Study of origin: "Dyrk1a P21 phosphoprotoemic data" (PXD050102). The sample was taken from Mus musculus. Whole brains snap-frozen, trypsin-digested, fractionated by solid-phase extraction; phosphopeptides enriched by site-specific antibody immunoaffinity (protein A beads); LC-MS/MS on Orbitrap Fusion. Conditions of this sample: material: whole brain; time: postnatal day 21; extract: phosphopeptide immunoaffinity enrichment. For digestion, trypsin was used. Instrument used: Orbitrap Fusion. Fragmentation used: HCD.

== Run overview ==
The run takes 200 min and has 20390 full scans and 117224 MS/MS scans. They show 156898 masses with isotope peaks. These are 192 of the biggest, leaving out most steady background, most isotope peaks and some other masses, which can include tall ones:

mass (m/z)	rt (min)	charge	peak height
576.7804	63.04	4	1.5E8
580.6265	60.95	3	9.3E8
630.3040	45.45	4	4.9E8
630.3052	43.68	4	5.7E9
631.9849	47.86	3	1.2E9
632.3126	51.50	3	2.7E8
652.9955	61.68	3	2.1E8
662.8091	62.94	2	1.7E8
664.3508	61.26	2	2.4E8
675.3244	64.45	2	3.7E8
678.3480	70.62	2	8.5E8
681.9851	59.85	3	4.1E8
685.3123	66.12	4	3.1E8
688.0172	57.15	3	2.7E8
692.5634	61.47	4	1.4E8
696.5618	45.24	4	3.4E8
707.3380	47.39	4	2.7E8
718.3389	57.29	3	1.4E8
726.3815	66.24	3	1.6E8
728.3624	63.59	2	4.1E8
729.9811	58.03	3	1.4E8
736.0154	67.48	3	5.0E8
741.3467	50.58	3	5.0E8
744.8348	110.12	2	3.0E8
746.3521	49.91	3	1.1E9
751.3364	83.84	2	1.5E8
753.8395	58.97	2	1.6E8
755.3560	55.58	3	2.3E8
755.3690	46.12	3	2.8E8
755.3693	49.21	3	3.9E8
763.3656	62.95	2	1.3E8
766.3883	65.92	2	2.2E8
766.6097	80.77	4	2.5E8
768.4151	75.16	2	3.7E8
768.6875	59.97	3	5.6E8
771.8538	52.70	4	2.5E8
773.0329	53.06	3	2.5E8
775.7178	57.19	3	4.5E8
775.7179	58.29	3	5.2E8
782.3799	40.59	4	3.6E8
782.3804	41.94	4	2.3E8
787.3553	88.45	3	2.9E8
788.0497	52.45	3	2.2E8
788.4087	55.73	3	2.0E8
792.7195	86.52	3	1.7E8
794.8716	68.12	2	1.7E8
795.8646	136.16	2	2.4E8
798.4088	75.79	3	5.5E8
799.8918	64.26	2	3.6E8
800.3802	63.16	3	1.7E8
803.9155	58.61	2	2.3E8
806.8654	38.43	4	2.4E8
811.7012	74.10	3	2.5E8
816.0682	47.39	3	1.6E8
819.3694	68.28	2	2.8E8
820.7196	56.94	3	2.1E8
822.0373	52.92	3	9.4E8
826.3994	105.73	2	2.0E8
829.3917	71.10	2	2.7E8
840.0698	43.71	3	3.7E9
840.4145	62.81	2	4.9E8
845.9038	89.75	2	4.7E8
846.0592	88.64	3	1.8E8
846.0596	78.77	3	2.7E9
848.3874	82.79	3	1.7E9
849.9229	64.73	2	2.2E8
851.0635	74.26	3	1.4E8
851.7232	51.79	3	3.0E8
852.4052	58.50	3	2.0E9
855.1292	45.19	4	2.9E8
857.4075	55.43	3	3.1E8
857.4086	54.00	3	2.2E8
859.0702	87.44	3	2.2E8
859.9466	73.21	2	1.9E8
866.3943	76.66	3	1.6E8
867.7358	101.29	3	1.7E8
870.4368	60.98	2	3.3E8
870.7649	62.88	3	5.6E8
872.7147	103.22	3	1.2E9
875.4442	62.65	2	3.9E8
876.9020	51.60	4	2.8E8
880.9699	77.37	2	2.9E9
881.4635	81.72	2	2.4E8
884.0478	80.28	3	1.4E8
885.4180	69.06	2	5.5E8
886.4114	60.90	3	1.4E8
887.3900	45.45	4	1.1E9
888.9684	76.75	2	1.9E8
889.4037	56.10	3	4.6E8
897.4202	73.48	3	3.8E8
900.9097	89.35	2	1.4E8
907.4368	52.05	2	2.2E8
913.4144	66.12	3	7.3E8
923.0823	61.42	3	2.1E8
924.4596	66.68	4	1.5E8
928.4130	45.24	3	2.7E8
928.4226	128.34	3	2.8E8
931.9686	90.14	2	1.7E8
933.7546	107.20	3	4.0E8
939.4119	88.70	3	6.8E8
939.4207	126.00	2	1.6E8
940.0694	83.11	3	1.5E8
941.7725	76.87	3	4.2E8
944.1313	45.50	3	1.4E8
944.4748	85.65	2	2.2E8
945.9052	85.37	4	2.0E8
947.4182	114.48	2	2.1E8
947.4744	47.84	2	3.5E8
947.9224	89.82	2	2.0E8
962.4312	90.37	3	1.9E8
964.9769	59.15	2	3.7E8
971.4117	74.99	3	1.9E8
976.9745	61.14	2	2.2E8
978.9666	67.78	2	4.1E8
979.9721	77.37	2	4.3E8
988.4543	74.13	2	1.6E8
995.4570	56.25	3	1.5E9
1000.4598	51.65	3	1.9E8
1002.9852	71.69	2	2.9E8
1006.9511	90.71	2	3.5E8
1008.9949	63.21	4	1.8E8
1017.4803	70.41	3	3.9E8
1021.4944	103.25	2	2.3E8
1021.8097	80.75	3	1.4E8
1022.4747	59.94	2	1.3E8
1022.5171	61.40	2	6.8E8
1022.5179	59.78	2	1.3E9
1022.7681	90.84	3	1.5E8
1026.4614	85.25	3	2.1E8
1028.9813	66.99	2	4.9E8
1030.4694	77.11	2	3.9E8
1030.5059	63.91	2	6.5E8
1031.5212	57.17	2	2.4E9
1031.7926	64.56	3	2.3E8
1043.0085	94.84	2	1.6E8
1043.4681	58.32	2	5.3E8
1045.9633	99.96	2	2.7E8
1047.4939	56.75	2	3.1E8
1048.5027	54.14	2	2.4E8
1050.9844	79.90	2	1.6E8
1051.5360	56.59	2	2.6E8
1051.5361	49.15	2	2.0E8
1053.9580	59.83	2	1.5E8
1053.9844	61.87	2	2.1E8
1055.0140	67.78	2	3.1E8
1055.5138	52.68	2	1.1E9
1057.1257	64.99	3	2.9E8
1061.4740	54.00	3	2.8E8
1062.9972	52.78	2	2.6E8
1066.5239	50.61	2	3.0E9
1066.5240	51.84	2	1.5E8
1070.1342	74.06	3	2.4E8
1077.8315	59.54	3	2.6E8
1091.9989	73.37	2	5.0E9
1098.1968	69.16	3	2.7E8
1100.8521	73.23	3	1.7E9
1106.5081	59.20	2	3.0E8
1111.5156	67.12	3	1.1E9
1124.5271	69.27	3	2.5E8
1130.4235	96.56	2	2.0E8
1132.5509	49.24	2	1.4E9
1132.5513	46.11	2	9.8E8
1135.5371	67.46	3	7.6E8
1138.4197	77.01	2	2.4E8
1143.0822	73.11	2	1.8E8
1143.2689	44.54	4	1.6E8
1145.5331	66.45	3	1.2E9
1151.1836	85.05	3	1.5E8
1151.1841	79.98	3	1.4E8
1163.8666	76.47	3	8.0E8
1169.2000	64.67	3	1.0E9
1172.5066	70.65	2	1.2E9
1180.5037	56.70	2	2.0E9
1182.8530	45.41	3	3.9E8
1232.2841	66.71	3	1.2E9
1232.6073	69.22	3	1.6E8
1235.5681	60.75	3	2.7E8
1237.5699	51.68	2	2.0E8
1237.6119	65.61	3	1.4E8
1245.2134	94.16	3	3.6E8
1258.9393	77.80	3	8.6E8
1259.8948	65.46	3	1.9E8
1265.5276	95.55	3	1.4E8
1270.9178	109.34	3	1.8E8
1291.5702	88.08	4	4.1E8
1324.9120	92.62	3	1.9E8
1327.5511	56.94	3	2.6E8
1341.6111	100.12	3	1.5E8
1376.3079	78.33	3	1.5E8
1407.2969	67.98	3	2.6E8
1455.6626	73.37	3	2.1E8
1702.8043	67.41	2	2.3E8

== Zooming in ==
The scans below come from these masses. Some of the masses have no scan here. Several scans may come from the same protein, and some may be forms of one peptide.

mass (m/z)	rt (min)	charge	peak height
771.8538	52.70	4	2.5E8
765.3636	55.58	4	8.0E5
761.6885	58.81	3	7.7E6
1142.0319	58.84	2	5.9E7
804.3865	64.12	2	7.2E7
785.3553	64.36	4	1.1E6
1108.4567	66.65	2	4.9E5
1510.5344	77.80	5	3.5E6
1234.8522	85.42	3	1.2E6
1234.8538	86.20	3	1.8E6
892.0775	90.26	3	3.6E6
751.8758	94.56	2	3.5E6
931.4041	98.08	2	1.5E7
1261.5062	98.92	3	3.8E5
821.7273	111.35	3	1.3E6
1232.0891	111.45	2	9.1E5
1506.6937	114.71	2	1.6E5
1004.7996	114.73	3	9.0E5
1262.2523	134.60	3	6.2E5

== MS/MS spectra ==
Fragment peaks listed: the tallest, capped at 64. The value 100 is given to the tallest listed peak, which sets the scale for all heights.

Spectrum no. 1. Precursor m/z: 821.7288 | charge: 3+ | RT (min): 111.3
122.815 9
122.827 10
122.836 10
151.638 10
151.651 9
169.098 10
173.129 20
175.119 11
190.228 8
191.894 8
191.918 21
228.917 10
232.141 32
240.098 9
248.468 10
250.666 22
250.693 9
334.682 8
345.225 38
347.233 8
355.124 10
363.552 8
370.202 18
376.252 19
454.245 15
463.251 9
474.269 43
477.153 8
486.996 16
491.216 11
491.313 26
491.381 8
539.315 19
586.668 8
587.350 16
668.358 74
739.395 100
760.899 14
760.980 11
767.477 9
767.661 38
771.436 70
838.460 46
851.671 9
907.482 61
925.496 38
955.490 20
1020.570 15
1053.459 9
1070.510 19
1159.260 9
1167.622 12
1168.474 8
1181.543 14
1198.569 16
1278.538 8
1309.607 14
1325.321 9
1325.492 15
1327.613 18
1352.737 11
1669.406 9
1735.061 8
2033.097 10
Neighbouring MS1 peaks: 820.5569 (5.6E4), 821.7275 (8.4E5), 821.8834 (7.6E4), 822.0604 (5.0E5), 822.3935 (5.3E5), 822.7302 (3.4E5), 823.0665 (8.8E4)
ID: [TMTpro]-AYEAVSIEQDDS[Phospho]PSLELGR
Match confidence: high, 99%
Protein: Leucine-rich repeat transmembrane neuronal protein 4 (Lrrtm4, Q80XG9)
Explained peaks:
122.815 9 ?
122.827 10 ?
122.836 10 ?
151.638 10 ?
151.651 9 ?
169.098 10 ?
173.129 20 ?
175.119 11 y1
190.228 8 ?
191.894 8 ?
191.918 21 ?
228.917 10 ?
232.141 32 y2
240.098 9 ?
248.468 10 ?
250.666 22 ?
250.693 9 ?
334.682 8 ?
345.225 38 y3
347.233 8 ?
355.124 10 ?
363.552 8 ?
370.202 18 ?
376.252 19 b1
454.245 15 ?
463.251 9 ?
474.269 43 y4
477.153 8 ?
486.996 16 ?
491.216 11 ?
491.313 26 ?
491.381 8 ?
539.315 19 b2
586.668 8 ?
587.350 16 y5
668.358 74 b3
739.395 100 b4
760.899 14 ?
760.980 11 ?
767.477 9 ?
767.661 38 ?
771.436 70 y7
838.460 46 b5
851.671 9 ?
907.482 61 b6-H2O
925.496 38 b6
955.490 20 y9-H3PO4
1020.570 15 b7-H2O
1053.459 9 y9
1070.510 19 y10-H3PO4
1159.260 9 ?
1167.622 12 b8
1168.474 8 ?
1181.543 14 ?
1198.569 16 y11-H3PO4
1278.538 8 y11-H2O
1309.607 14 ?
1325.321 9 ?
1325.492 15 ?
1327.613 18 y12-H3PO4
1352.737 11 ?
1669.406 9 ?
1735.061 8 ?
2033.097 10 ?

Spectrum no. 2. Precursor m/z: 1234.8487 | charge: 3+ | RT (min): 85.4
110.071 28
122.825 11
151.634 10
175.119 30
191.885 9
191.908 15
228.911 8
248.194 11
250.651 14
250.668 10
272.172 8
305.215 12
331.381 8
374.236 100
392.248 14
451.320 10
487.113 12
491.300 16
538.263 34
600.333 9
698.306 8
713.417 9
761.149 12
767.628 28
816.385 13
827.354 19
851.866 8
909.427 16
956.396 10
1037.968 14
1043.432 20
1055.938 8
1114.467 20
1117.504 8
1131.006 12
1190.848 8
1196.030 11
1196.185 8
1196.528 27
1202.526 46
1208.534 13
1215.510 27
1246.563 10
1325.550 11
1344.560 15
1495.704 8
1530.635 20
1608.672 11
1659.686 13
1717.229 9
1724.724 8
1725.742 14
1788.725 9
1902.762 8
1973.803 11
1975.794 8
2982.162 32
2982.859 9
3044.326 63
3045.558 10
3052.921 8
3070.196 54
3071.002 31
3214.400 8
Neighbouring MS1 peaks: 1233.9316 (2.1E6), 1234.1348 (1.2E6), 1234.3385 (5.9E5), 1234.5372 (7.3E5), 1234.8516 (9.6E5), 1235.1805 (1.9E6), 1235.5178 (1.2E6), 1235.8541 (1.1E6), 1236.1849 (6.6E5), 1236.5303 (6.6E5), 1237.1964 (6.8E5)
ID: [TMTpro]-S[Phospho]PELSYQNSSDHANEEWETASESSDFSER
Match confidence: high, 99%
Protein: Proline-rich coiled-coil 2B (Prrc2b, F8WHT3)
Explained peaks:
110.071 28 Imm-H
122.825 11 ?
151.634 10 ?
175.119 30 y1
191.885 9 ?
191.908 15 ?
228.911 8 ?
248.194 11 ?
250.651 14 ?
250.668 10 ?
272.172 8 ?
305.215 12 cleaved tag
331.381 8 ?
374.236 100 ?
392.248 14 ?
451.320 10 ?
487.113 12 ?
491.300 16 ?
538.263 34 y4
600.333 9 b3-H3PO4
698.306 8 b3
713.417 9 b4-H3PO4
761.149 12 ?
767.628 28 ?
816.385 13 b12-H3PO4++
827.354 19 y7
851.866 8 ?
909.427 16 ?
956.396 10 y8
1037.968 14 b16-H3PO4++
1043.432 20 y9
1055.938 8 y18++
1114.467 20 y10
1117.504 8 ?
1131.006 12 b17-H3PO4++
1190.848 8 ?
1196.030 11 ?
1196.185 8 ?
1196.528 27 ?
1202.526 46 ?
1208.534 13 ?
1215.510 27 y11
1246.563 10 ?
1325.550 11 ?
1344.560 15 y12
1495.704 8 ?
1530.635 20 y13
1608.672 11 ?
1659.686 13 y14
1717.229 9 ?
1724.724 8 ?
1725.742 14 ?
1788.725 9 y15
1902.762 8 y16
1973.803 11 y17
1975.794 8 ?
2982.162 32 ?
2982.859 9 ?
3044.326 63 ?
3045.558 10 ?
3052.921 8 ?
3070.196 54 ?
3071.002 31 ?
3214.400 8 b26-H3PO4

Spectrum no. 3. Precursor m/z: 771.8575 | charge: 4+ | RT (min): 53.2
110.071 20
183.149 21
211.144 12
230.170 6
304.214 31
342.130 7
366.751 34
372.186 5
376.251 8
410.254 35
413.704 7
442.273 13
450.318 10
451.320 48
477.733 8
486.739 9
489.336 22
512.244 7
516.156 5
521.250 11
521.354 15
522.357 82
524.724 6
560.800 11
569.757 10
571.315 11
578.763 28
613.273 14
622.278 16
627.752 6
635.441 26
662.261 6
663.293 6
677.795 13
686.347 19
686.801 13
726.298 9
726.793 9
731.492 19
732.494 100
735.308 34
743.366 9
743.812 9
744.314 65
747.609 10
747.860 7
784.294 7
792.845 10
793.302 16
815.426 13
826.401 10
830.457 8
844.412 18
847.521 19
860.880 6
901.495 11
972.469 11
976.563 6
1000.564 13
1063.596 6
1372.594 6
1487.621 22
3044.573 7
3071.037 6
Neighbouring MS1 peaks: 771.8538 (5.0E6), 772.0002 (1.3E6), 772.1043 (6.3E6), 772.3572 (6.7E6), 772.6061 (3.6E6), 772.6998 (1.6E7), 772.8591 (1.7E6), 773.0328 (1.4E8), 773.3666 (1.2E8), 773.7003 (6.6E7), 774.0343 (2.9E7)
ID: [TMTpro]-VEHLRDT[Phospho]EPGPTGGGTVGS[Phospho]SGEEVPR
Match confidence: very low, 10%
Could also be: [TMTpro]-VEHLRDT[Phospho]EPGPTGGGTVGSS[Phospho]GEEVPR, very low, 10%; [TMTpro]-VEHLRDTEPGPTGGGTVGS[Phospho]S[Phospho]GEEVPR, very low, 10%; [TMTpro]-VEHLRDT[Phospho]EPGPT[Phospho]GGGTVGSSGEEVPR, very low, 5%; something else, medium, 65%
The site of the modification is ambiguous.
Protein: Protein MTSS 2 (Mtss2, Q6P9S0), if the peptide is right
Explained peaks, assuming the first:
110.071 20 Imm-H
183.149 21 ?
211.144 12 ?
230.170 6 ?
304.214 31 ?
342.130 7 ?
366.751 34 ?
372.186 5 ?
376.251 8 ?
410.254 35 ?
413.704 7 ?
442.273 13 ?
450.318 10 ?
451.320 48 ?
477.733 8 ?
486.739 9 ?
489.336 22 ?
512.244 7 ?
516.156 5 ?
521.250 11 ?
521.354 15 ?
522.357 82 ?
524.724 6 ?
560.800 11 ?
569.757 10 ?
571.315 11 ?
578.763 28 ?
613.273 14 ?
622.278 16 ?
627.752 6 ?
635.441 26 ?
662.261 6 ?
663.293 6 ?
677.795 13 ?
686.347 19 y6
686.801 13 ?
726.298 9 y15-H2O++
726.793 9 y15-NH3++
731.492 19 ?
732.494 100 ?
735.308 34 y15++
743.366 9 ?
743.812 9 ?
744.314 65 ?
747.609 10 ?
747.860 7 ?
784.294 7 ?
792.845 10 ?
793.302 16 ?
815.426 13 ?
826.401 10 ?
830.457 8 ?
844.412 18 ?
847.521 19 ?
860.880 6 y18++
901.495 11 ?
972.469 11 ?
976.563 6 ?
1000.564 13 ?
1063.596 6 ?
1372.594 6 ?
1487.621 22 ?
3044.573 7 ?
3071.037 6 ?

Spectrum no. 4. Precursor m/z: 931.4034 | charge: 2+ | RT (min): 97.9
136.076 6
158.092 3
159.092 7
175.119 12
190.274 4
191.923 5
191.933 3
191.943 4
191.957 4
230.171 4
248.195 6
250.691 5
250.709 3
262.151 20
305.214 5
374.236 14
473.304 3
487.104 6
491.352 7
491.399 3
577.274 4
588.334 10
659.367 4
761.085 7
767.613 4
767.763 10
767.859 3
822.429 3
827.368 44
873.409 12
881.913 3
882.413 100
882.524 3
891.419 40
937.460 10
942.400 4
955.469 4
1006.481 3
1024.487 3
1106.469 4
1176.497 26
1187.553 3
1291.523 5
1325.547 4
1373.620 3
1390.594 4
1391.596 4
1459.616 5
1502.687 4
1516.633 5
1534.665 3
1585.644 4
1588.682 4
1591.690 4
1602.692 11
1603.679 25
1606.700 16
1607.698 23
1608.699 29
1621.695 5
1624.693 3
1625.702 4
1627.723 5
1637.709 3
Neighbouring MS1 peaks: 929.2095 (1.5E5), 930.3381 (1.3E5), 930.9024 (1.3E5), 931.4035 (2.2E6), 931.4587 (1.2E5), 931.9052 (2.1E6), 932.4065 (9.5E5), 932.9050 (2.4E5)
ID: [TMTpro]-S[Phospho]VDAYDSYWESR
Match confidence: high, 99%
Protein: Spermatogenesis-associated protein 2 (Spata2, Q8K004)
Explained peaks:
136.076 6 Imm-Y
158.092 3 y1-NH3
159.092 7 Imm-W
175.119 12 y1
190.274 4 ?
191.923 5 ?
191.933 3 ?
191.943 4 ?
191.957 4 ?
230.171 4 ?
248.195 6 ?
250.691 5 ?
250.709 3 ?
262.151 20 y2
305.214 5 cleaved tag
374.236 14 ?
473.304 3 b2-H3PO4
487.104 6 ?
491.352 7 ?
491.399 3 ?
577.274 4 y4
588.334 10 b3-H3PO4
659.367 4 b4-H3PO4
761.085 7 ?
767.613 4 ?
767.763 10 ?
767.859 3 ?
822.429 3 b5-H3PO4
827.368 44 y6
873.409 12 ?
881.913 3 ?
882.413 100 precursor-H3PO4++
882.524 3 ?
891.419 40 ?
937.460 10 b6-H3PO4
942.400 4 y7
955.469 4 ?
1006.481 3 ?
1024.487 3 b7-H3PO4
1106.469 4 ?
1176.497 26 y9
1187.553 3 b8-H3PO4
1291.523 5 y10
1325.547 4 ?
1373.620 3 ?
1390.594 4 y11
1391.596 4 y11 isotope
1459.616 5 ?
1502.687 4 b10-H3PO4
1516.633 5 ?
1534.665 3 ?
1585.644 4 ?
1588.682 4 ?
1591.690 4 ?
1602.692 11 ?
1603.679 25 ?
1606.700 16 ?
1607.698 23 ?
1608.699 29 ?
1621.695 5 ?
1624.693 3 ?
1625.702 4 ?
1627.723 5 ?
1637.709 3 ?

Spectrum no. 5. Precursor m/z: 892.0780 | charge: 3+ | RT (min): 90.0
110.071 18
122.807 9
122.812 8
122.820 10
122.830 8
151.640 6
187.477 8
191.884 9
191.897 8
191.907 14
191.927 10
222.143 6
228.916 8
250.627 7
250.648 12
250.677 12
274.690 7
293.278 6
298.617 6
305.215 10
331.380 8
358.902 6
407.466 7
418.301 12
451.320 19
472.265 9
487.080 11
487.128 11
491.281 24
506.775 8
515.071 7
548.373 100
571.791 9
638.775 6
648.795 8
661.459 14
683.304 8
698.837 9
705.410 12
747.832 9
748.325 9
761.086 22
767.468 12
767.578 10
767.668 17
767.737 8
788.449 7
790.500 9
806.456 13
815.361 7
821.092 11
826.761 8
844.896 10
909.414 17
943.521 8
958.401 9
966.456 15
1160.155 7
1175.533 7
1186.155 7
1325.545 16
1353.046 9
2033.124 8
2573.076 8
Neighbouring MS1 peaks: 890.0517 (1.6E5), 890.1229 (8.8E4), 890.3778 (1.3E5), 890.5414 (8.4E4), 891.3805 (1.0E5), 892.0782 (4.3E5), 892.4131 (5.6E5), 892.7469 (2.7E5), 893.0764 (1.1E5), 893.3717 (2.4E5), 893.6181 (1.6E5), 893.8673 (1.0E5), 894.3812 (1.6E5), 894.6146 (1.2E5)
ID: [TMTpro]-IASETHS[Phospho]EGS[Phospho]EYEELPK[TMTpro]
Match confidence: high, 98%
Protein: Proline-rich coiled-coil 2B (Prrc2b, F8WHT3)
Explained peaks:
110.071 18 Imm-H
122.807 9 ?
122.812 8 ?
122.820 10 ?
122.830 8 ?
151.640 6 ?
187.477 8 ?
191.884 9 ?
191.897 8 ?
191.907 14 ?
191.927 10 ?
222.143 6 ?
228.916 8 ?
250.627 7 ?
250.648 12 ?
250.677 12 ?
274.690 7 y2++
293.278 6 ?
298.617 6 ?
305.215 10 cleaved tag
331.380 8 ?
358.902 6 ?
407.466 7 ?
418.301 12 b1
451.320 19 y1
472.265 9 b6++
487.080 11 ?
487.128 11 ?
491.281 24 ?
506.775 8 b7-H3PO4++
515.071 7 ?
548.373 100 y2
571.791 9 ?
638.775 6 ?
648.795 8 b9++
661.459 14 y3
683.304 8 b10-H3PO4++
698.837 9 ?
705.410 12 b4
747.832 9 b11-H3PO4++
748.325 9 ?
761.086 22 ?
767.468 12 ?
767.578 10 ?
767.668 17 ?
767.737 8 ?
788.449 7 b5-H2O
790.500 9 y4
806.456 13 b5
815.361 7 ?
821.092 11 ?
826.761 8 ?
844.896 10 ?
909.414 17 ?
943.521 8 b6
958.401 9 b14-H3PO4++
966.456 15 ?
1160.155 7 ?
1175.533 7 ?
1186.155 7 ?
1325.545 16 ?
1353.046 9 ?
2033.124 8 ?
2573.076 8 ?

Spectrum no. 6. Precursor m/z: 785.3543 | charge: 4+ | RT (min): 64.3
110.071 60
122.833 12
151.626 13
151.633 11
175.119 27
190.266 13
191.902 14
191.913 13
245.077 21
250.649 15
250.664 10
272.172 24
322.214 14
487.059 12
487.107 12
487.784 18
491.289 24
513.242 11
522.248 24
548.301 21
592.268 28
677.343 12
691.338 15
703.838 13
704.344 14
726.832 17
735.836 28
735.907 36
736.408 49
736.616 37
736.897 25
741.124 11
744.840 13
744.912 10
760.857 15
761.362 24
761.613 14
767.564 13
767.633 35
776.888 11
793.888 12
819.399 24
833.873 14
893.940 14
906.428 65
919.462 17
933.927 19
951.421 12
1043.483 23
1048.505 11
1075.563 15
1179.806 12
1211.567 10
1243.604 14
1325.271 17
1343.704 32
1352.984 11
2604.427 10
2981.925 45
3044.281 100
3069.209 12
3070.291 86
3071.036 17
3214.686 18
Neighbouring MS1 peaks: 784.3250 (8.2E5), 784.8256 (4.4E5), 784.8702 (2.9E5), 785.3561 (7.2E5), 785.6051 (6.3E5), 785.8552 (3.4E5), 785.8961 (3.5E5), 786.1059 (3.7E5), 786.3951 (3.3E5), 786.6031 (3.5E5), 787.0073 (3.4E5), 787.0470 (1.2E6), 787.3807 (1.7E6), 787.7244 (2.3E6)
ID: [TMTpro]-RLS[Phospho]TTEPS[Phospho]DDDTISLHSQVSESNR
Match confidence: low, 50%
Could also be: [TMTpro]-RLS[Phospho]TTEPSDDDT[Phospho]ISLHSQVSESNR, very low, 20%; something else, very low, 30%
The site of the modification is ambiguous.
Protein: Leucine-rich repeat and calponin homology domain-containing protein 2 (Lrch2, Q3UMG5), if the peptide is right
Explained peaks, assuming the first:
110.071 60 Imm-H
122.833 12 ?
151.626 13 ?
151.633 11 ?
175.119 27 y1
190.266 13 ?
191.902 14 ?
191.913 13 ?
245.077 21 ?
250.649 15 ?
250.664 10 ?
272.172 24 ?
322.214 14 b3-H3PO4++
487.059 12 ?
487.107 12 ?
487.784 18 b6-H3PO4++
491.289 24 ?
513.242 11 y9-H2O++
522.248 24 y9++
548.301 21 ?
592.268 28 y5
677.343 12 ?
691.338 15 y6
703.838 13 ?
704.344 14 ?
726.832 17 ?
735.836 28 ?
735.907 36 ?
736.408 49 ?
736.616 37 ?
736.897 25 ?
741.124 11 ?
744.840 13 ?
744.912 10 ?
760.857 15 precursor-H3PO4++++
761.362 24 ?
761.613 14 ?
767.564 13 ?
767.633 35 ?
776.888 11 ?
793.888 12 ?
819.399 24 y7
833.873 14 ?
893.940 14 ?
906.428 65 y8
919.462 17 ?
933.927 19 ?
951.421 12 ?
1043.483 23 y9
1048.505 11 ?
1075.563 15 ?
1179.806 12 ?
1211.567 10 ?
1243.604 14 y11
1325.271 17 ?
1343.704 32 ?
1352.984 11 ?
2604.427 10 ?
2981.925 45 ?
3044.281 100 ?
3069.209 12 ?
3070.291 86 ?
3071.036 17 ?
3214.686 18 ?

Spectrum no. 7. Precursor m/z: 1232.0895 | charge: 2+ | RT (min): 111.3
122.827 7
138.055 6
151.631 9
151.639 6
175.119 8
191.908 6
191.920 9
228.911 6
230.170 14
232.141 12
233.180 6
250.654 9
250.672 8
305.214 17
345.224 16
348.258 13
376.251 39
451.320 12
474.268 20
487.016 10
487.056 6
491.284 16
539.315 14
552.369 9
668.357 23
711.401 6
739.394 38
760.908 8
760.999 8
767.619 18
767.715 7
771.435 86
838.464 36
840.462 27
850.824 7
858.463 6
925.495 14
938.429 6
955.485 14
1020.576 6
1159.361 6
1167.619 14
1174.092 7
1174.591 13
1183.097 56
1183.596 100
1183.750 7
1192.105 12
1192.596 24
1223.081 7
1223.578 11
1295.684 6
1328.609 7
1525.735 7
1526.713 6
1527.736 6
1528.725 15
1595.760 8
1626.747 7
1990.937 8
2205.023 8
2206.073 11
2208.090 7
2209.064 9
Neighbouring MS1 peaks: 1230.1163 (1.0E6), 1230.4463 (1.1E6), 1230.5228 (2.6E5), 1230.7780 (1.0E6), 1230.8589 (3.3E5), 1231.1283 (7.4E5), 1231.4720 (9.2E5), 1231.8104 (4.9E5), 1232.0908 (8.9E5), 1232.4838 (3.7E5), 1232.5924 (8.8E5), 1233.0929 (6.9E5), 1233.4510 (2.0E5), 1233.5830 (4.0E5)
Same neutral mass as scan 1, in a different charge state and at about the same time. The peaks in common include that scan's b5, b6, b8, y1, y2, y3, y4 and y7.
ID: [TMTpro]-AYEAVSIEQDDS[Phospho]PSLELGR
Match confidence: high, 99%
Protein: Leucine-rich repeat transmembrane neuronal protein 4 (Lrrtm4, Q80XG9)
Explained peaks:
122.827 7 ?
138.055 6 ?
151.631 9 ?
151.639 6 ?
175.119 8 y1
191.908 6 ?
191.920 9 ?
228.911 6 ?
230.170 14 ?
232.141 12 y2
233.180 6 ?
250.654 9 ?
250.672 8 ?
305.214 17 cleaved tag
345.224 16 y3
348.258 13 a1
376.251 39 b1
451.320 12 ?
474.268 20 y4
487.016 10 ?
487.056 6 ?
491.284 16 ?
539.315 14 b2
552.369 9 ?
668.357 23 b3
711.401 6 a4
739.394 38 b4
760.908 8 ?
760.999 8 ?
767.619 18 ?
767.715 7 ?
771.435 86 y7
838.464 36 b5
840.462 27 y8-H3PO4
850.824 7 ?
858.463 6 ?
925.495 14 b6
938.429 6 y8
955.485 14 y9-H3PO4
1020.576 6 b7-H2O
1159.361 6 ?
1167.619 14 b8
1174.092 7 ?
1174.591 13 ?
1183.097 56 precursor-H3PO4++
1183.596 100 precursor-H3PO4++ isotope
1183.750 7 ?
1192.105 12 ?
1192.596 24 ?
1223.081 7 precursor-H2O++
1223.578 11 precursor-NH3++
1295.684 6 b9
1328.609 7 ?
1525.735 7 b11
1526.713 6 ?
1527.736 6 y14-H3PO4
1528.725 15 ?
1595.760 8 ?
1626.747 7 ?
1990.937 8 ?
2205.023 8 ?
2206.073 11 ?
2208.090 7 ?
2209.064 9 ?

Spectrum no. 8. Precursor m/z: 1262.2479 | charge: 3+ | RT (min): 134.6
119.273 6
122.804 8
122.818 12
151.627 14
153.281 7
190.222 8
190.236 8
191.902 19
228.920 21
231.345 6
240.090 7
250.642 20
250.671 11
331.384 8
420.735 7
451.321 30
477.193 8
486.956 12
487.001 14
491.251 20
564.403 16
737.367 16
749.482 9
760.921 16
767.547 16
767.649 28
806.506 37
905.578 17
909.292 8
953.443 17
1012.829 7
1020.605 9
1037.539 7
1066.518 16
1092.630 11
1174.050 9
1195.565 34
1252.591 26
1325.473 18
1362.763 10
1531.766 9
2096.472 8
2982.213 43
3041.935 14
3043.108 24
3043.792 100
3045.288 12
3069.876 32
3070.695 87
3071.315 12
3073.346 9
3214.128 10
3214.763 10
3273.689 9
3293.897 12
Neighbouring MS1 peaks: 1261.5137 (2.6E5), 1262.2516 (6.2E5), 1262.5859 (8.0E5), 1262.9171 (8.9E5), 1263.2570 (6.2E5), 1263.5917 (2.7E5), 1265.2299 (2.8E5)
ID: [TMTpro]-TSEDTDLEGPLS[Phospho]PDSS[Phospho]PTEVGDADVGGQLK[TMTpro]
Match confidence: low, 60%
Could also be: [TMTpro]-TSEDTDLEGPLS[Phospho]PDS[Phospho]SPTEVGDADVGGQLK[TMTpro], very low, 15%; [TMTpro]-TSEDTDLEGPLSPDS[Phospho]S[Phospho]PTEVGDADVGGQLK[TMTpro], very low, 5%; [TMTpro]-TSEDTDLEGPLS[Phospho]PDSSPT[Phospho]EVGDADVGGQLK[TMTpro], very low, 5%; something else, very low, 15%
The site of the modification is ambiguous.
Protein: Formin-1 (Fmn1, Q05860)
Explained peaks, assuming the first:
119.273 6 ?
122.804 8 ?
122.818 12 ?
151.627 14 ?
153.281 7 ?
190.222 8 ?
190.236 8 ?
191.902 19 ?
228.920 21 ?
231.345 6 ?
240.090 7 ?
250.642 20 ?
250.671 11 ?
331.384 8 ?
420.735 7 ?
451.321 30 y1
477.193 8 ?
486.956 12 ?
487.001 14 ?
491.251 20 ?
564.403 16 y2
737.367 16 b4
749.482 9 y4
760.921 16 ?
767.547 16 ?
767.649 28 ?
806.506 37 y5
905.578 17 y6
909.292 8 ?
953.443 17 b6
1012.829 7 ?
1020.605 9 y7
1037.539 7 ?
1066.518 16 b7
1092.630 11 ?
1174.050 9 ?
1195.565 34 b8
1252.591 26 b9
1325.473 18 ?
1362.763 10 y11
1531.766 9 b12-H3PO4
2096.472 8 ?
2982.213 43 ?
3041.935 14 ?
3043.108 24 ?
3043.792 100 ?
3045.288 12 ?
3069.876 32 ?
3070.695 87 ?
3071.315 12 ?
3073.346 9 ?
3214.128 10 ?
3214.763 10 ?
3273.689 9 ?
3293.897 12 ?

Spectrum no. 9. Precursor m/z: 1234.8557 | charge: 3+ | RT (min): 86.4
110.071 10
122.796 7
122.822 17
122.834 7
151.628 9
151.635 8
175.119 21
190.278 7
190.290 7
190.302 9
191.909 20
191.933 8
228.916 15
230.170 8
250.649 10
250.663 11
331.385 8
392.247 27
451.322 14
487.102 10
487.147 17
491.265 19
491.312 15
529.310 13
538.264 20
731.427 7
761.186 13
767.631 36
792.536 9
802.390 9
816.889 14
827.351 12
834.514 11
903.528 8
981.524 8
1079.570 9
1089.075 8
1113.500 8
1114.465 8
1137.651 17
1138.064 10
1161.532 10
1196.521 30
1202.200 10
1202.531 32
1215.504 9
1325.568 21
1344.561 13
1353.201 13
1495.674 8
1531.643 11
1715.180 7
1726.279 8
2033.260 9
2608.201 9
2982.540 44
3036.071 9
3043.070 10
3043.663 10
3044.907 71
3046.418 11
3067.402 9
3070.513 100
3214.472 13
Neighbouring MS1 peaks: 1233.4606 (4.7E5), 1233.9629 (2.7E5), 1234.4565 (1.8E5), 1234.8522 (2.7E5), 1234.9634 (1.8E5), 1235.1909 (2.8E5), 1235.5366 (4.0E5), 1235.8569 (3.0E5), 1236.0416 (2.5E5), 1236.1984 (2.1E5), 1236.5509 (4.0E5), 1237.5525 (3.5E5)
ID: [TMTpro]-SPELSYQNS[Phospho]SDHANEEWETASESSDFSER
Match confidence: low, 45%
Could also be: [TMTpro]-SPELSYQNSS[Phospho]DHANEEWETASESSDFSER, very low, 35%; something else, very low, 20%
The site of the modification is ambiguous.
Protein: Proline-rich coiled-coil 2B (Prrc2b, F8WHT3)
Explained peaks, assuming the first:
110.071 10 Imm-H
122.796 7 ?
122.822 17 ?
122.834 7 ?
151.628 9 ?
151.635 8 ?
175.119 21 y1
190.278 7 ?
190.290 7 ?
190.302 9 ?
191.909 20 ?
191.933 8 ?
228.916 15 ?
230.170 8 ?
250.649 10 ?
250.663 11 ?
331.385 8 ?
392.247 27 b1
451.322 14 ?
487.102 10 ?
487.147 17 ?
491.265 19 ?
491.312 15 ?
529.310 13 ?
538.264 20 y4
731.427 7 b4
761.186 13 ?
767.631 36 ?
792.536 9 ?
802.390 9 ?
816.889 14 ?
827.351 12 y7
834.514 11 ?
903.528 8 ?
981.524 8 b6
1079.570 9 ?
1089.075 8 ?
1113.500 8 ?
1114.465 8 y10
1137.651 17 ?
1138.064 10 ?
1161.532 10 ?
1196.521 30 ?
1202.200 10 precursor-H3PO4+++
1202.531 32 precursor-H3PO4+++ isotope
1215.504 9 y11
1325.568 21 ?
1344.561 13 y12
1353.201 13 ?
1495.674 8 ?
1531.643 11 ?
1715.180 7 ?
1726.279 8 ?
2033.260 9 ?
2608.201 9 ?
2982.540 44 ?
3036.071 9 ?
3043.070 10 ?
3043.663 10 ?
3044.907 71 ?
3046.418 11 ?
3067.402 9 ?
3070.513 100 ?
3214.472 13 ?

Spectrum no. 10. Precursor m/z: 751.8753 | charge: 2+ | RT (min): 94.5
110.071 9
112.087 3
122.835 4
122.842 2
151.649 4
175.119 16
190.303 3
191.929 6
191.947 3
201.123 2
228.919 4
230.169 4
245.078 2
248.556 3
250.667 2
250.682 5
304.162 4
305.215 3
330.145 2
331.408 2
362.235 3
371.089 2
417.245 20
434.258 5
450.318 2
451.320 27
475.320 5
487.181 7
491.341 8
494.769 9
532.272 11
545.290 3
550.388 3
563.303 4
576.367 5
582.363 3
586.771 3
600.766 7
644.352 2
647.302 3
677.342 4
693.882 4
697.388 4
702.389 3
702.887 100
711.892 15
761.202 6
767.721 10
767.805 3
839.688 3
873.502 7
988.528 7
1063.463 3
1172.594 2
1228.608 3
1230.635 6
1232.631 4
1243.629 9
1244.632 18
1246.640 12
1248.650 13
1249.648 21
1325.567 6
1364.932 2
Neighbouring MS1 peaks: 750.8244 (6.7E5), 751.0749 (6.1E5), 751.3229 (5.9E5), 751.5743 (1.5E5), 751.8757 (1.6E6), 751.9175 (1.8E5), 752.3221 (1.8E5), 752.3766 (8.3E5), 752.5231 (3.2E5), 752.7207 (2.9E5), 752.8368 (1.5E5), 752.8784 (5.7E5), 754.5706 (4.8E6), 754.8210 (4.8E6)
ID: [TMTpro]-GLTLS[Phospho]DDLER
Match confidence: high, 98%
Protein: Eukaryotic translation initiation factor 5 (Eif5, P59325)
Explained peaks:
110.071 9 ?
112.087 3 Imm-R-NH3
122.835 4 ?
122.842 2 ?
151.649 4 ?
175.119 16 y1
190.303 3 ?
191.929 6 ?
191.947 3 ?
201.123 2 ?
228.919 4 ?
230.169 4 ?
245.078 2 ?
248.556 3 ?
250.667 2 ?
250.682 5 ?
304.162 4 y2
305.215 3 cleaved tag
330.145 2 ?
331.408 2 ?
362.235 3 b1
371.089 2 ?
417.245 20 y3
434.258 5 ?
450.318 2 ?
451.320 27 ?
475.320 5 b2
487.181 7 ?
491.341 8 ?
494.769 9 ?
532.272 11 y4
545.290 3 ?
550.388 3 ?
563.303 4 ?
576.367 5 b3
582.363 3 ?
586.771 3 ?
600.766 7 ?
644.352 2 ?
647.302 3 y5
677.342 4 ?
693.882 4 ?
697.388 4 ?
702.389 3 ?
702.887 100 precursor-H3PO4++
711.892 15 ?
761.202 6 ?
767.721 10 ?
767.805 3 ?
839.688 3 ?
873.502 7 b6-H3PO4
988.528 7 b7-H3PO4
1063.463 3 ?
1172.594 2 ?
1228.608 3 ?
1230.635 6 ?
1232.631 4 ?
1243.629 9 ?
1244.632 18 ?
1246.640 12 ?
1248.650 13 ?
1249.648 21 ?
1325.567 6 ?
1364.932 2 ?

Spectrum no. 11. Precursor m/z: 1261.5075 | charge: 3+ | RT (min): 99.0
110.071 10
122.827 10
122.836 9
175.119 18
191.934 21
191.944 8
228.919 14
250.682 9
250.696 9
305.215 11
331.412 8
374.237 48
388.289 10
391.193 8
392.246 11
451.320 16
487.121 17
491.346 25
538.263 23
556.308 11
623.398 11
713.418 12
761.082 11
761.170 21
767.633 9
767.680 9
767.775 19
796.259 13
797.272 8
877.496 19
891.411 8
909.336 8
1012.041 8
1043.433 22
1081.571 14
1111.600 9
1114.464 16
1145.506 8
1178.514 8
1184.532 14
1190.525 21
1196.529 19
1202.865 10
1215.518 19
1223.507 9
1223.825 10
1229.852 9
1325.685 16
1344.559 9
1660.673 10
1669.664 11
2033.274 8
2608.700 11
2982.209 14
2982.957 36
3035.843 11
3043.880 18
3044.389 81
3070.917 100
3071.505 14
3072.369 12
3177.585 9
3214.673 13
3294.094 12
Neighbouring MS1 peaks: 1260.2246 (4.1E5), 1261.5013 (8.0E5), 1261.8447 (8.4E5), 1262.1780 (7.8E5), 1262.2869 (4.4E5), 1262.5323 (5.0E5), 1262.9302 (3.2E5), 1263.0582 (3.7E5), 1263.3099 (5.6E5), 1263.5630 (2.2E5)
ID: [TMTpro]-S[Phospho]PELS[Phospho]YQNSSDHANEEWETASESSDFSER
Match confidence: very low, 30%
Could also be: [TMTpro]-S[Phospho]PELSY[Phospho]QNSSDHANEEWETASESSDFSER, very low, 25%; [TMTpro]-SPELS[Phospho]Y[Phospho]QNSSDHANEEWETASESSDFSER, very low, 5%; [TMTpro]-S[Phospho]PELSYQNS[Phospho]SDHANEEWETASESSDFSER, very low, 5%; something else, very low, 35%
The site of the modification is ambiguous.
Protein: Proline-rich coiled-coil 2B (Prrc2b, F8WHT3), if the peptide is right
Explained peaks, assuming the first:
110.071 10 Imm-H
122.827 10 ?
122.836 9 ?
175.119 18 y1
191.934 21 ?
191.944 8 ?
228.919 14 ?
250.682 9 ?
250.696 9 ?
305.215 11 cleaved tag
331.412 8 ?
374.237 48 ?
388.289 10 ?
391.193 8 y3
392.246 11 ?
451.320 16 ?
487.121 17 ?
491.346 25 ?
538.263 23 y4
556.308 11 ?
623.398 11 ?
713.418 12 b4-H3PO4
761.082 11 ?
761.170 21 ?
767.633 9 ?
767.680 9 ?
767.775 19 ?
796.259 13 ?
797.272 8 ?
877.496 19 ?
891.411 8 ?
909.336 8 ?
1012.041 8 ?
1043.433 22 y9
1081.571 14 ?
1111.600 9 ?
1114.464 16 y10
1145.506 8 ?
1178.514 8 ?
1184.532 14 ?
1190.525 21 ?
1196.529 19 ?
1202.865 10 ?
1215.518 19 y11
1223.507 9 ?
1223.825 10 ?
1229.852 9 ?
1325.685 16 ?
1344.559 9 y12
1660.673 10 ?
1669.664 11 ?
2033.274 8 ?
2608.700 11 ?
2982.209 14 ?
2982.957 36 ?
3035.843 11 ?
3043.880 18 ?
3044.389 81 ?
3070.917 100 ?
3071.505 14 ?
3072.369 12 ?
3177.585 9 ?
3214.673 13 ?
3294.094 12 ?

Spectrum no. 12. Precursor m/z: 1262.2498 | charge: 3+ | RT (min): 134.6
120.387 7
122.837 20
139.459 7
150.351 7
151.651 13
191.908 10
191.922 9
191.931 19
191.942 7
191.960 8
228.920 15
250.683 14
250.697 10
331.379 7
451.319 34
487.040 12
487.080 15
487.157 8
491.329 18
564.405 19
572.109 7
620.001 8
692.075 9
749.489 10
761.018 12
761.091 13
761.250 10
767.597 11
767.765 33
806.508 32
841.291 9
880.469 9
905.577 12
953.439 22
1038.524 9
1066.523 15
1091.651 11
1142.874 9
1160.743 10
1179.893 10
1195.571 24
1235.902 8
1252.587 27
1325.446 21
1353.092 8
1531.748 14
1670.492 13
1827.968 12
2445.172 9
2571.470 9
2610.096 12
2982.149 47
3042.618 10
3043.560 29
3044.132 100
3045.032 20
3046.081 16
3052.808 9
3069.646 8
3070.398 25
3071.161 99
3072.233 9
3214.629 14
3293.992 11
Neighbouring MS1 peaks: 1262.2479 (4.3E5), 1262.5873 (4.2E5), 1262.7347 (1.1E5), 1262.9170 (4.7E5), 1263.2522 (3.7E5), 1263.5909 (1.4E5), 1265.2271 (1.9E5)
ID: [TMTpro]-TSEDTDLEGPLS[Phospho]PDSS[Phospho]PTEVGDADVGGQLK[TMTpro]
Match confidence: low, 60%
Could also be: [TMTpro]-TSEDTDLEGPLS[Phospho]PDS[Phospho]SPTEVGDADVGGQLK[TMTpro], very low, 15%; [TMTpro]-TSEDTDLEGPLS[Phospho]PDSSPT[Phospho]EVGDADVGGQLK[TMTpro], very low, 5%; [TMTpro]-TSEDTDLEGPLSPDS[Phospho]S[Phospho]PTEVGDADVGGQLK[TMTpro], very low, 5%; something else, very low, 15%
The site of the modification is ambiguous.
Protein: Formin-1 (Fmn1, Q05860)
Explained peaks, assuming the first:
120.387 7 ?
122.837 20 ?
139.459 7 ?
150.351 7 ?
151.651 13 ?
191.908 10 ?
191.922 9 ?
191.931 19 ?
191.942 7 ?
191.960 8 ?
228.920 15 ?
250.683 14 ?
250.697 10 ?
331.379 7 ?
451.319 34 y1
487.040 12 ?
487.080 15 ?
487.157 8 ?
491.329 18 ?
564.405 19 y2
572.109 7 ?
620.001 8 ?
692.075 9 ?
749.489 10 y4
761.018 12 ?
761.091 13 ?
761.250 10 ?
767.597 11 ?
767.765 33 ?
806.508 32 y5
841.291 9 ?
880.469 9 ?
905.577 12 y6
953.439 22 b6
1038.524 9 a7
1066.523 15 b7
1091.651 11 y8
1142.874 9 ?
1160.743 10 ?
1179.893 10 ?
1195.571 24 b8
1235.902 8 ?
1252.587 27 b9
1325.446 21 ?
1353.092 8 ?
1531.748 14 b12-H3PO4
1670.492 13 ?
1827.968 12 ?
2445.172 9 ?
2571.470 9 ?
2610.096 12 ?
2982.149 47 ?
3042.618 10 ?
3043.560 29 ?
3044.132 100 ?
3045.032 20 ?
3046.081 16 ?
3052.808 9 ?
3069.646 8 ?
3070.398 25 ?
3071.161 99 ?
3072.233 9 ?
3214.629 14 ?
3293.992 11 ?

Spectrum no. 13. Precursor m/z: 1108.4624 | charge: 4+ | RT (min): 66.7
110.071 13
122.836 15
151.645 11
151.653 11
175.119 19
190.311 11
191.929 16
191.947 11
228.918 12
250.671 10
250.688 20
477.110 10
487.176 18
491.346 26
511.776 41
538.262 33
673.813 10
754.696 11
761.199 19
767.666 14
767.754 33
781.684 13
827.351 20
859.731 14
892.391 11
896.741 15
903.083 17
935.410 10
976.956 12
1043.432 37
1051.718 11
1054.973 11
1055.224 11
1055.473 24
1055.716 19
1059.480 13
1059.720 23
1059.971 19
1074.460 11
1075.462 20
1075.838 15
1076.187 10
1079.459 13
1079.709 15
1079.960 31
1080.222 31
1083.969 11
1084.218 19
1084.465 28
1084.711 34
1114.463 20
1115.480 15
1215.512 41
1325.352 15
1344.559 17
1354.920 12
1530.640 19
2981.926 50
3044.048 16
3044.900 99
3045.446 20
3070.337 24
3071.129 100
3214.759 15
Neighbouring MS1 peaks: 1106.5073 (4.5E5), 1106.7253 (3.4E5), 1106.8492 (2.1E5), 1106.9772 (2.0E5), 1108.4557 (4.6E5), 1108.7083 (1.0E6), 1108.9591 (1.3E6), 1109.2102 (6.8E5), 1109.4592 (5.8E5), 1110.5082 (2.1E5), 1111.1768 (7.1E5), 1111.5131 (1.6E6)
ID: [TMTpro]-SGPGGHRS[Phospho]PELSYQNS[Phospho]SDHANEEWETASESSDFSER
Match confidence: very low, 20%
Could also be: [TMTpro]-SGPGGHRS[Phospho]PELS[Phospho]YQNSSDHANEEWETASESSDFSER, very low, 20%; [TMTpro]-SGPGGHRS[Phospho]PELSYQNSS[Phospho]DHANEEWETASESSDFSER, very low, 15%; [TMTpro]-SGPGGHRS[Phospho]PELSY[Phospho]QNSSDHANEEWETASESSDFSER, very low, 15%; something else, very low, 30%
The site of the modification is ambiguous.
Protein: Proline-rich coiled-coil 2B (Prrc2b, F8WHT3), if the peptide is right
Explained peaks, assuming the first:
110.071 13 Imm-H
122.836 15 ?
151.645 11 ?
151.653 11 ?
175.119 19 y1
190.311 11 ?
191.929 16 ?
191.947 11 ?
228.918 12 ?
250.671 10 ?
250.688 20 ?
477.110 10 ?
487.176 18 ?
491.346 26 ?
511.776 41 b8-H3PO4++
538.262 33 y4
673.813 10 b10++
754.696 11 ?
761.199 19 ?
767.666 14 ?
767.754 33 ?
781.684 13 ?
827.351 20 y7
859.731 14 ?
892.391 11 ?
896.741 15 ?
903.083 17 ?
935.410 10 ?
976.956 12 ?
1043.432 37 y9
1051.718 11 ?
1054.973 11 ?
1055.224 11 ?
1055.473 24 ?
1055.716 19 ?
1059.480 13 ?
1059.720 23 ?
1059.971 19 ?
1074.460 11 ?
1075.462 20 ?
1075.838 15 ?
1076.187 10 ?
1079.459 13 ?
1079.709 15 ?
1079.960 31 ?
1080.222 31 ?
1083.969 11 precursor-H3PO4++++
1084.218 19 precursor-H3PO4++++ isotope
1084.465 28 precursor-H3PO4++++ 2nd isotope
1084.711 34 precursor-H3PO4++++ 3rd isotope
1114.463 20 y10
1115.480 15 ?
1215.512 41 y11
1325.352 15 ?
1344.559 17 y12
1354.920 12 ?
1530.640 19 y13
2981.926 50 ?
3044.048 16 ?
3044.900 99 ?
3045.446 20 ?
3070.337 24 ?
3071.129 100 ?
3214.759 15 ?

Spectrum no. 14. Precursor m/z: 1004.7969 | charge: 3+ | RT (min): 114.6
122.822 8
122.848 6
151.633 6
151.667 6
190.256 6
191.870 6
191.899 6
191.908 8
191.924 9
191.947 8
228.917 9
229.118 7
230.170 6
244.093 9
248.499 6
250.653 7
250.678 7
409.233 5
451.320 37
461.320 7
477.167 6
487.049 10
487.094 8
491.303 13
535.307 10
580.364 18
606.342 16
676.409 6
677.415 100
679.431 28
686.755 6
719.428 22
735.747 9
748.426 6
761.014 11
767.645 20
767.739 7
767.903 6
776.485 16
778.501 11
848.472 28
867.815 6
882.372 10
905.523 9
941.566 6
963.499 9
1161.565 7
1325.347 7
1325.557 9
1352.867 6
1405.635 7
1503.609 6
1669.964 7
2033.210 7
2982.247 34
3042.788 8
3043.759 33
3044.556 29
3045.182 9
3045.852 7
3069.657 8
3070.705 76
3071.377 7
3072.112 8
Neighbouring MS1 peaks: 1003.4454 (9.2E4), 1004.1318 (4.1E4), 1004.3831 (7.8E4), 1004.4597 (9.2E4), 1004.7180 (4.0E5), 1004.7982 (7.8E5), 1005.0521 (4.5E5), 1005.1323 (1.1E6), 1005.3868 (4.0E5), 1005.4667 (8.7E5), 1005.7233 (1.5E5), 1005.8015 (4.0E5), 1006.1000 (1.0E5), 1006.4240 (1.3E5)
ID: [TMTpro]-TEALEDS[Phospho]EDEDQDFVEVPEK[TMTpro]
Match confidence: high, 99%
Protein: UV-stimulated scaffold protein A (Uvssa, Q9D479)
Explained peaks:
122.822 8 ?
122.848 6 ?
151.633 6 ?
151.667 6 ?
190.256 6 ?
191.870 6 ?
191.899 6 ?
191.908 8 ?
191.924 9 ?
191.947 8 ?
228.917 9 ?
229.118 7 ?
230.170 6 ?
244.093 9 ?
248.499 6 ?
250.653 7 ?
250.678 7 ?
409.233 5 ?
451.320 37 y1
461.320 7 ?
477.167 6 ?
487.049 10 ?
487.094 8 ?
491.303 13 ?
535.307 10 b2
580.364 18 y2
606.342 16 b3
676.409 6 ?
677.415 100 y3
679.431 28 ?
686.755 6 ?
719.428 22 b4
735.747 9 ?
748.426 6 ?
761.014 11 ?
767.645 20 ?
767.739 7 ?
767.903 6 ?
776.485 16 y4
778.501 11 ?
848.472 28 b5
867.815 6 ?
882.372 10 ?
905.523 9 y5
941.566 6 ?
963.499 9 b6
1161.565 7 b8-H3PO4
1325.347 7 ?
1325.557 9 ?
1352.867 6 ?
1405.635 7 b10-H3PO4
1503.609 6 b10
1669.964 7 ?
2033.210 7 ?
2982.247 34 ?
3042.788 8 ?
3043.759 33 ?
3044.556 29 ?
3045.182 9 ?
3045.852 7 ?
3069.657 8 ?
3070.705 76 ?
3071.377 7 ?
3072.112 8 ?

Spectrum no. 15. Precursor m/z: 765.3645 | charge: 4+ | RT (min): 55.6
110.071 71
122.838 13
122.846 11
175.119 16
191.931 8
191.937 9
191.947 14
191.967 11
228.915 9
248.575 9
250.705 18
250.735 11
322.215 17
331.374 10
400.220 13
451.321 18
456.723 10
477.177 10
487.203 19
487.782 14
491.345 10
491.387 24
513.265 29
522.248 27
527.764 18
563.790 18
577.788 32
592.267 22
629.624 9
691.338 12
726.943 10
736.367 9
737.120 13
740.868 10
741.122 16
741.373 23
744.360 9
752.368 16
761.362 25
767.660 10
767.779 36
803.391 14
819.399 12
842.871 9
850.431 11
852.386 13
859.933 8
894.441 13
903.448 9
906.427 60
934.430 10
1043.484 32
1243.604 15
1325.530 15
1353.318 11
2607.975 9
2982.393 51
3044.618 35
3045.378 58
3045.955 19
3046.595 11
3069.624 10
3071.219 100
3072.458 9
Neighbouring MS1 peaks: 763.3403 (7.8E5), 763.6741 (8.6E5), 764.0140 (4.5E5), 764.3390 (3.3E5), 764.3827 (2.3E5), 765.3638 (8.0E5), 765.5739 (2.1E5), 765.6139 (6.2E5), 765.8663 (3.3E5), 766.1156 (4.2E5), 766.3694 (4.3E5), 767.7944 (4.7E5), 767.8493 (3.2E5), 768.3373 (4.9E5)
ID: [TMTpro]-RLS[Phospho]TTEPSDDDTISLHSQVSESNR
Match confidence: fairly high, 85%
Could also be: something else, very low, 15%
Protein: Leucine-rich repeat and calponin homology domain-containing protein 2 (Lrch2, Q3UMG5)
Explained peaks:
110.071 71 Imm-H
122.838 13 ?
122.846 11 ?
175.119 16 y1
191.931 8 ?
191.937 9 ?
191.947 14 ?
191.967 11 ?
228.915 9 ?
248.575 9 ?
250.705 18 ?
250.735 11 ?
322.215 17 b3-H3PO4++
331.374 10 ?
400.220 13 ?
451.321 18 ?
456.723 10 ?
477.177 10 ?
487.203 19 ?
487.782 14 b6-H3PO4++
491.345 10 ?
491.387 24 ?
513.265 29 ?
522.248 27 y9++
527.764 18 b6-H2O++
563.790 18 ?
577.788 32 ?
592.267 22 y5
629.624 9 ?
691.338 12 y6
726.943 10 ?
736.367 9 ?
737.120 13 ?
740.868 10 precursor-H3PO4++++
741.122 16 precursor-H3PO4++++ isotope
741.373 23 precursor-H3PO4++++ 2nd isotope
744.360 9 ?
752.368 16 b11-H3PO4++
761.362 25 ?
767.660 10 ?
767.779 36 ?
803.391 14 ?
819.399 12 y7
842.871 9 b12-H2O++
850.431 11 ?
852.386 13 ?
859.933 8 ?
894.441 13 ?
903.448 9 ?
906.427 60 y8
934.430 10 ?
1043.484 32 y9
1243.604 15 y11
1325.530 15 ?
1353.318 11 ?
2607.975 9 ?
2982.393 51 ?
3044.618 35 ?
3045.378 58 ?
3045.955 19 ?
3046.595 11 ?
3069.624 10 ?
3071.219 100 ?
3072.458 9 ?

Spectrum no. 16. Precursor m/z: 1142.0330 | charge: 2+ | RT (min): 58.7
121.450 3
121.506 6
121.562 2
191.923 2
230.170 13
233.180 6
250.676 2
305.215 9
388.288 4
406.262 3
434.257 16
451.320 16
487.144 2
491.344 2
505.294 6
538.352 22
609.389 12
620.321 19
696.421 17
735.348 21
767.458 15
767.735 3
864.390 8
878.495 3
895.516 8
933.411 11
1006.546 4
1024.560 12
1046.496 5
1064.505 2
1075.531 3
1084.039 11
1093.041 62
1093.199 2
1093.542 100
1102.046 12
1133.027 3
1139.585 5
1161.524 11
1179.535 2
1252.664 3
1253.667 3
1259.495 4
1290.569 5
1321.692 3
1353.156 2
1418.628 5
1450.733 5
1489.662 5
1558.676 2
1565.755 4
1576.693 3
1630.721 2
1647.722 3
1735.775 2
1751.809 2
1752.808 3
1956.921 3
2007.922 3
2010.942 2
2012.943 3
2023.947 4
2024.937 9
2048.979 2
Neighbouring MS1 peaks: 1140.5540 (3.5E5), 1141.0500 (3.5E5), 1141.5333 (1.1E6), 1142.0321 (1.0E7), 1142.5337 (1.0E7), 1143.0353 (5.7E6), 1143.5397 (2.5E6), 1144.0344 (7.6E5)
ID: [TMTpro]-EADDES[Phospho]LDEQASASK[TMTpro]
Match confidence: high, 99%
Protein: Cdc42 effector protein 4 (Cdc42ep4, Q9JM96)
Explained peaks:
121.450 3 ?
121.506 6 ?
121.562 2 ?
191.923 2 ?
230.170 13 ?
233.180 6 ?
250.676 2 ?
305.215 9 cleaved tag
388.288 4 ?
406.262 3 a1
434.257 16 b1
451.320 16 y1
487.144 2 ?
491.344 2 ?
505.294 6 b2
538.352 22 y2
609.389 12 y3
620.321 19 b3
696.421 17 y4
735.348 21 b4
767.458 15 y5
767.735 3 ?
864.390 8 b5
878.495 3 y6-NH3
895.516 8 y6
933.411 11 b6-H3PO4
1006.546 4 y7-H2O
1024.560 12 y7
1046.496 5 b7-H3PO4
1064.505 2 ?
1075.531 3 ?
1084.039 11 ?
1093.041 62 precursor-H3PO4++
1093.199 2 ?
1093.542 100 precursor-H3PO4++ isotope
1102.046 12 ?
1133.027 3 precursor-H2O++
1139.585 5 y8
1161.524 11 b8-H3PO4
1179.535 2 ?
1252.664 3 y9
1253.667 3 y9 isotope
1259.495 4 b8
1290.569 5 b9-H3PO4
1321.692 3 y10-H3PO4
1353.156 2 ?
1418.628 5 b10-H3PO4
1450.733 5 y11-H3PO4
1489.662 5 b11-H3PO4
1558.676 2 ?
1565.755 4 y12-H3PO4
1576.693 3 b12-H3PO4
1630.721 2 ?
1647.722 3 b13-H3PO4
1735.775 2 ?
1751.809 2 ?
1752.808 3 ?
1956.921 3 ?
2007.922 3 ?
2010.942 2 ?
2012.943 3 ?
2023.947 4 ?
2024.937 9 ?
2048.979 2 ?

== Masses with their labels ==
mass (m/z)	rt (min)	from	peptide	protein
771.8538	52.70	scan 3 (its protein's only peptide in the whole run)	[TMTpro]-VEHLRDT[Phospho]EPGPTGGGTVGS[Phospho]SGEEVPR (only a guess)	Mtss2, if the peptide is right (rests on one peptide)
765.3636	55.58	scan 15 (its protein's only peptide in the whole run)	[TMTpro]-RLS[Phospho]TTEPSDDDTISLHSQVSESNR	Lrch2 (rests on one peptide)
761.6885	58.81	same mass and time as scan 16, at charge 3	[TMTpro]-EADDES[Phospho]LDEQASASK[TMTpro]	Cdc42ep4
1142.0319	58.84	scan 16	[TMTpro]-EADDES[Phospho]LDEQASASK[TMTpro]	Cdc42ep4
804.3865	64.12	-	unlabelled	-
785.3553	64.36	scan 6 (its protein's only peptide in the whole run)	[TMTpro]-RLS[Phospho]TTEPS[Phospho]DDDTISLHSQVSESNR (uncertain)	Lrch2, if the peptide is right (rests on one peptide)
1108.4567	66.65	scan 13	[TMTpro]-SGPGGHRS[Phospho]PELSYQNS[Phospho]SDHANEEWETASESSDFSER (only a guess)	Prrc2b, if the peptide is right
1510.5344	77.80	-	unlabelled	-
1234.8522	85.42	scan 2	[TMTpro]-S[Phospho]PELSYQNSSDHANEEWETASESSDFSER	Prrc2b
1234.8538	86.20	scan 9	[TMTpro]-SPELSYQNS[Phospho]SDHANEEWETASESSDFSER (site uncertain)	Prrc2b
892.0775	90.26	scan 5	[TMTpro]-IASETHS[Phospho]EGS[Phospho]EYEELPK[TMTpro]	Prrc2b
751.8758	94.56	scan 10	[TMTpro]-GLTLS[Phospho]DDLER	Eif5
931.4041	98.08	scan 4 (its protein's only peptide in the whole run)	[TMTpro]-S[Phospho]VDAYDSYWESR	Spata2 (rests on one peptide)
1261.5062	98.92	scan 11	[TMTpro]-S[Phospho]PELS[Phospho]YQNSSDHANEEWETASESSDFSER (only a guess)	Prrc2b, if the peptide is right
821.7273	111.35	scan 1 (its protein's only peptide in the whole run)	[TMTpro]-AYEAVSIEQDDS[Phospho]PSLELGR	Lrrtm4 (rests on one peptide)
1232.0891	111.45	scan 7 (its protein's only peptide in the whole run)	[TMTpro]-AYEAVSIEQDDS[Phospho]PSLELGR	Lrrtm4 (rests on one peptide)
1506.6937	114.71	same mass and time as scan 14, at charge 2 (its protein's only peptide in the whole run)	[TMTpro]-TEALEDS[Phospho]EDEDQDFVEVPEK[TMTpro]	Uvssa (rests on one peptide)
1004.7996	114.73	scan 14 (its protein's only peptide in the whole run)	[TMTpro]-TEALEDS[Phospho]EDEDQDFVEVPEK[TMTpro]	Uvssa (rests on one peptide)
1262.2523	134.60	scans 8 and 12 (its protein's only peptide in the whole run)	[TMTpro]-TSEDTDLEGPLS[Phospho]PDSS[Phospho]PTEVGDADVGGQLK[TMTpro] (site uncertain)	Fmn1 (rests on one peptide)

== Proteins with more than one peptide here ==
- Scans 2, 5 and 9: 2 peptides of Proline-rich coiled-coil 2B (Prrc2b, F8WHT3). These scans cover residues 1145-1161 and 1368-1396 of its 2230 residues. Scans 11 and 13 may belong here too.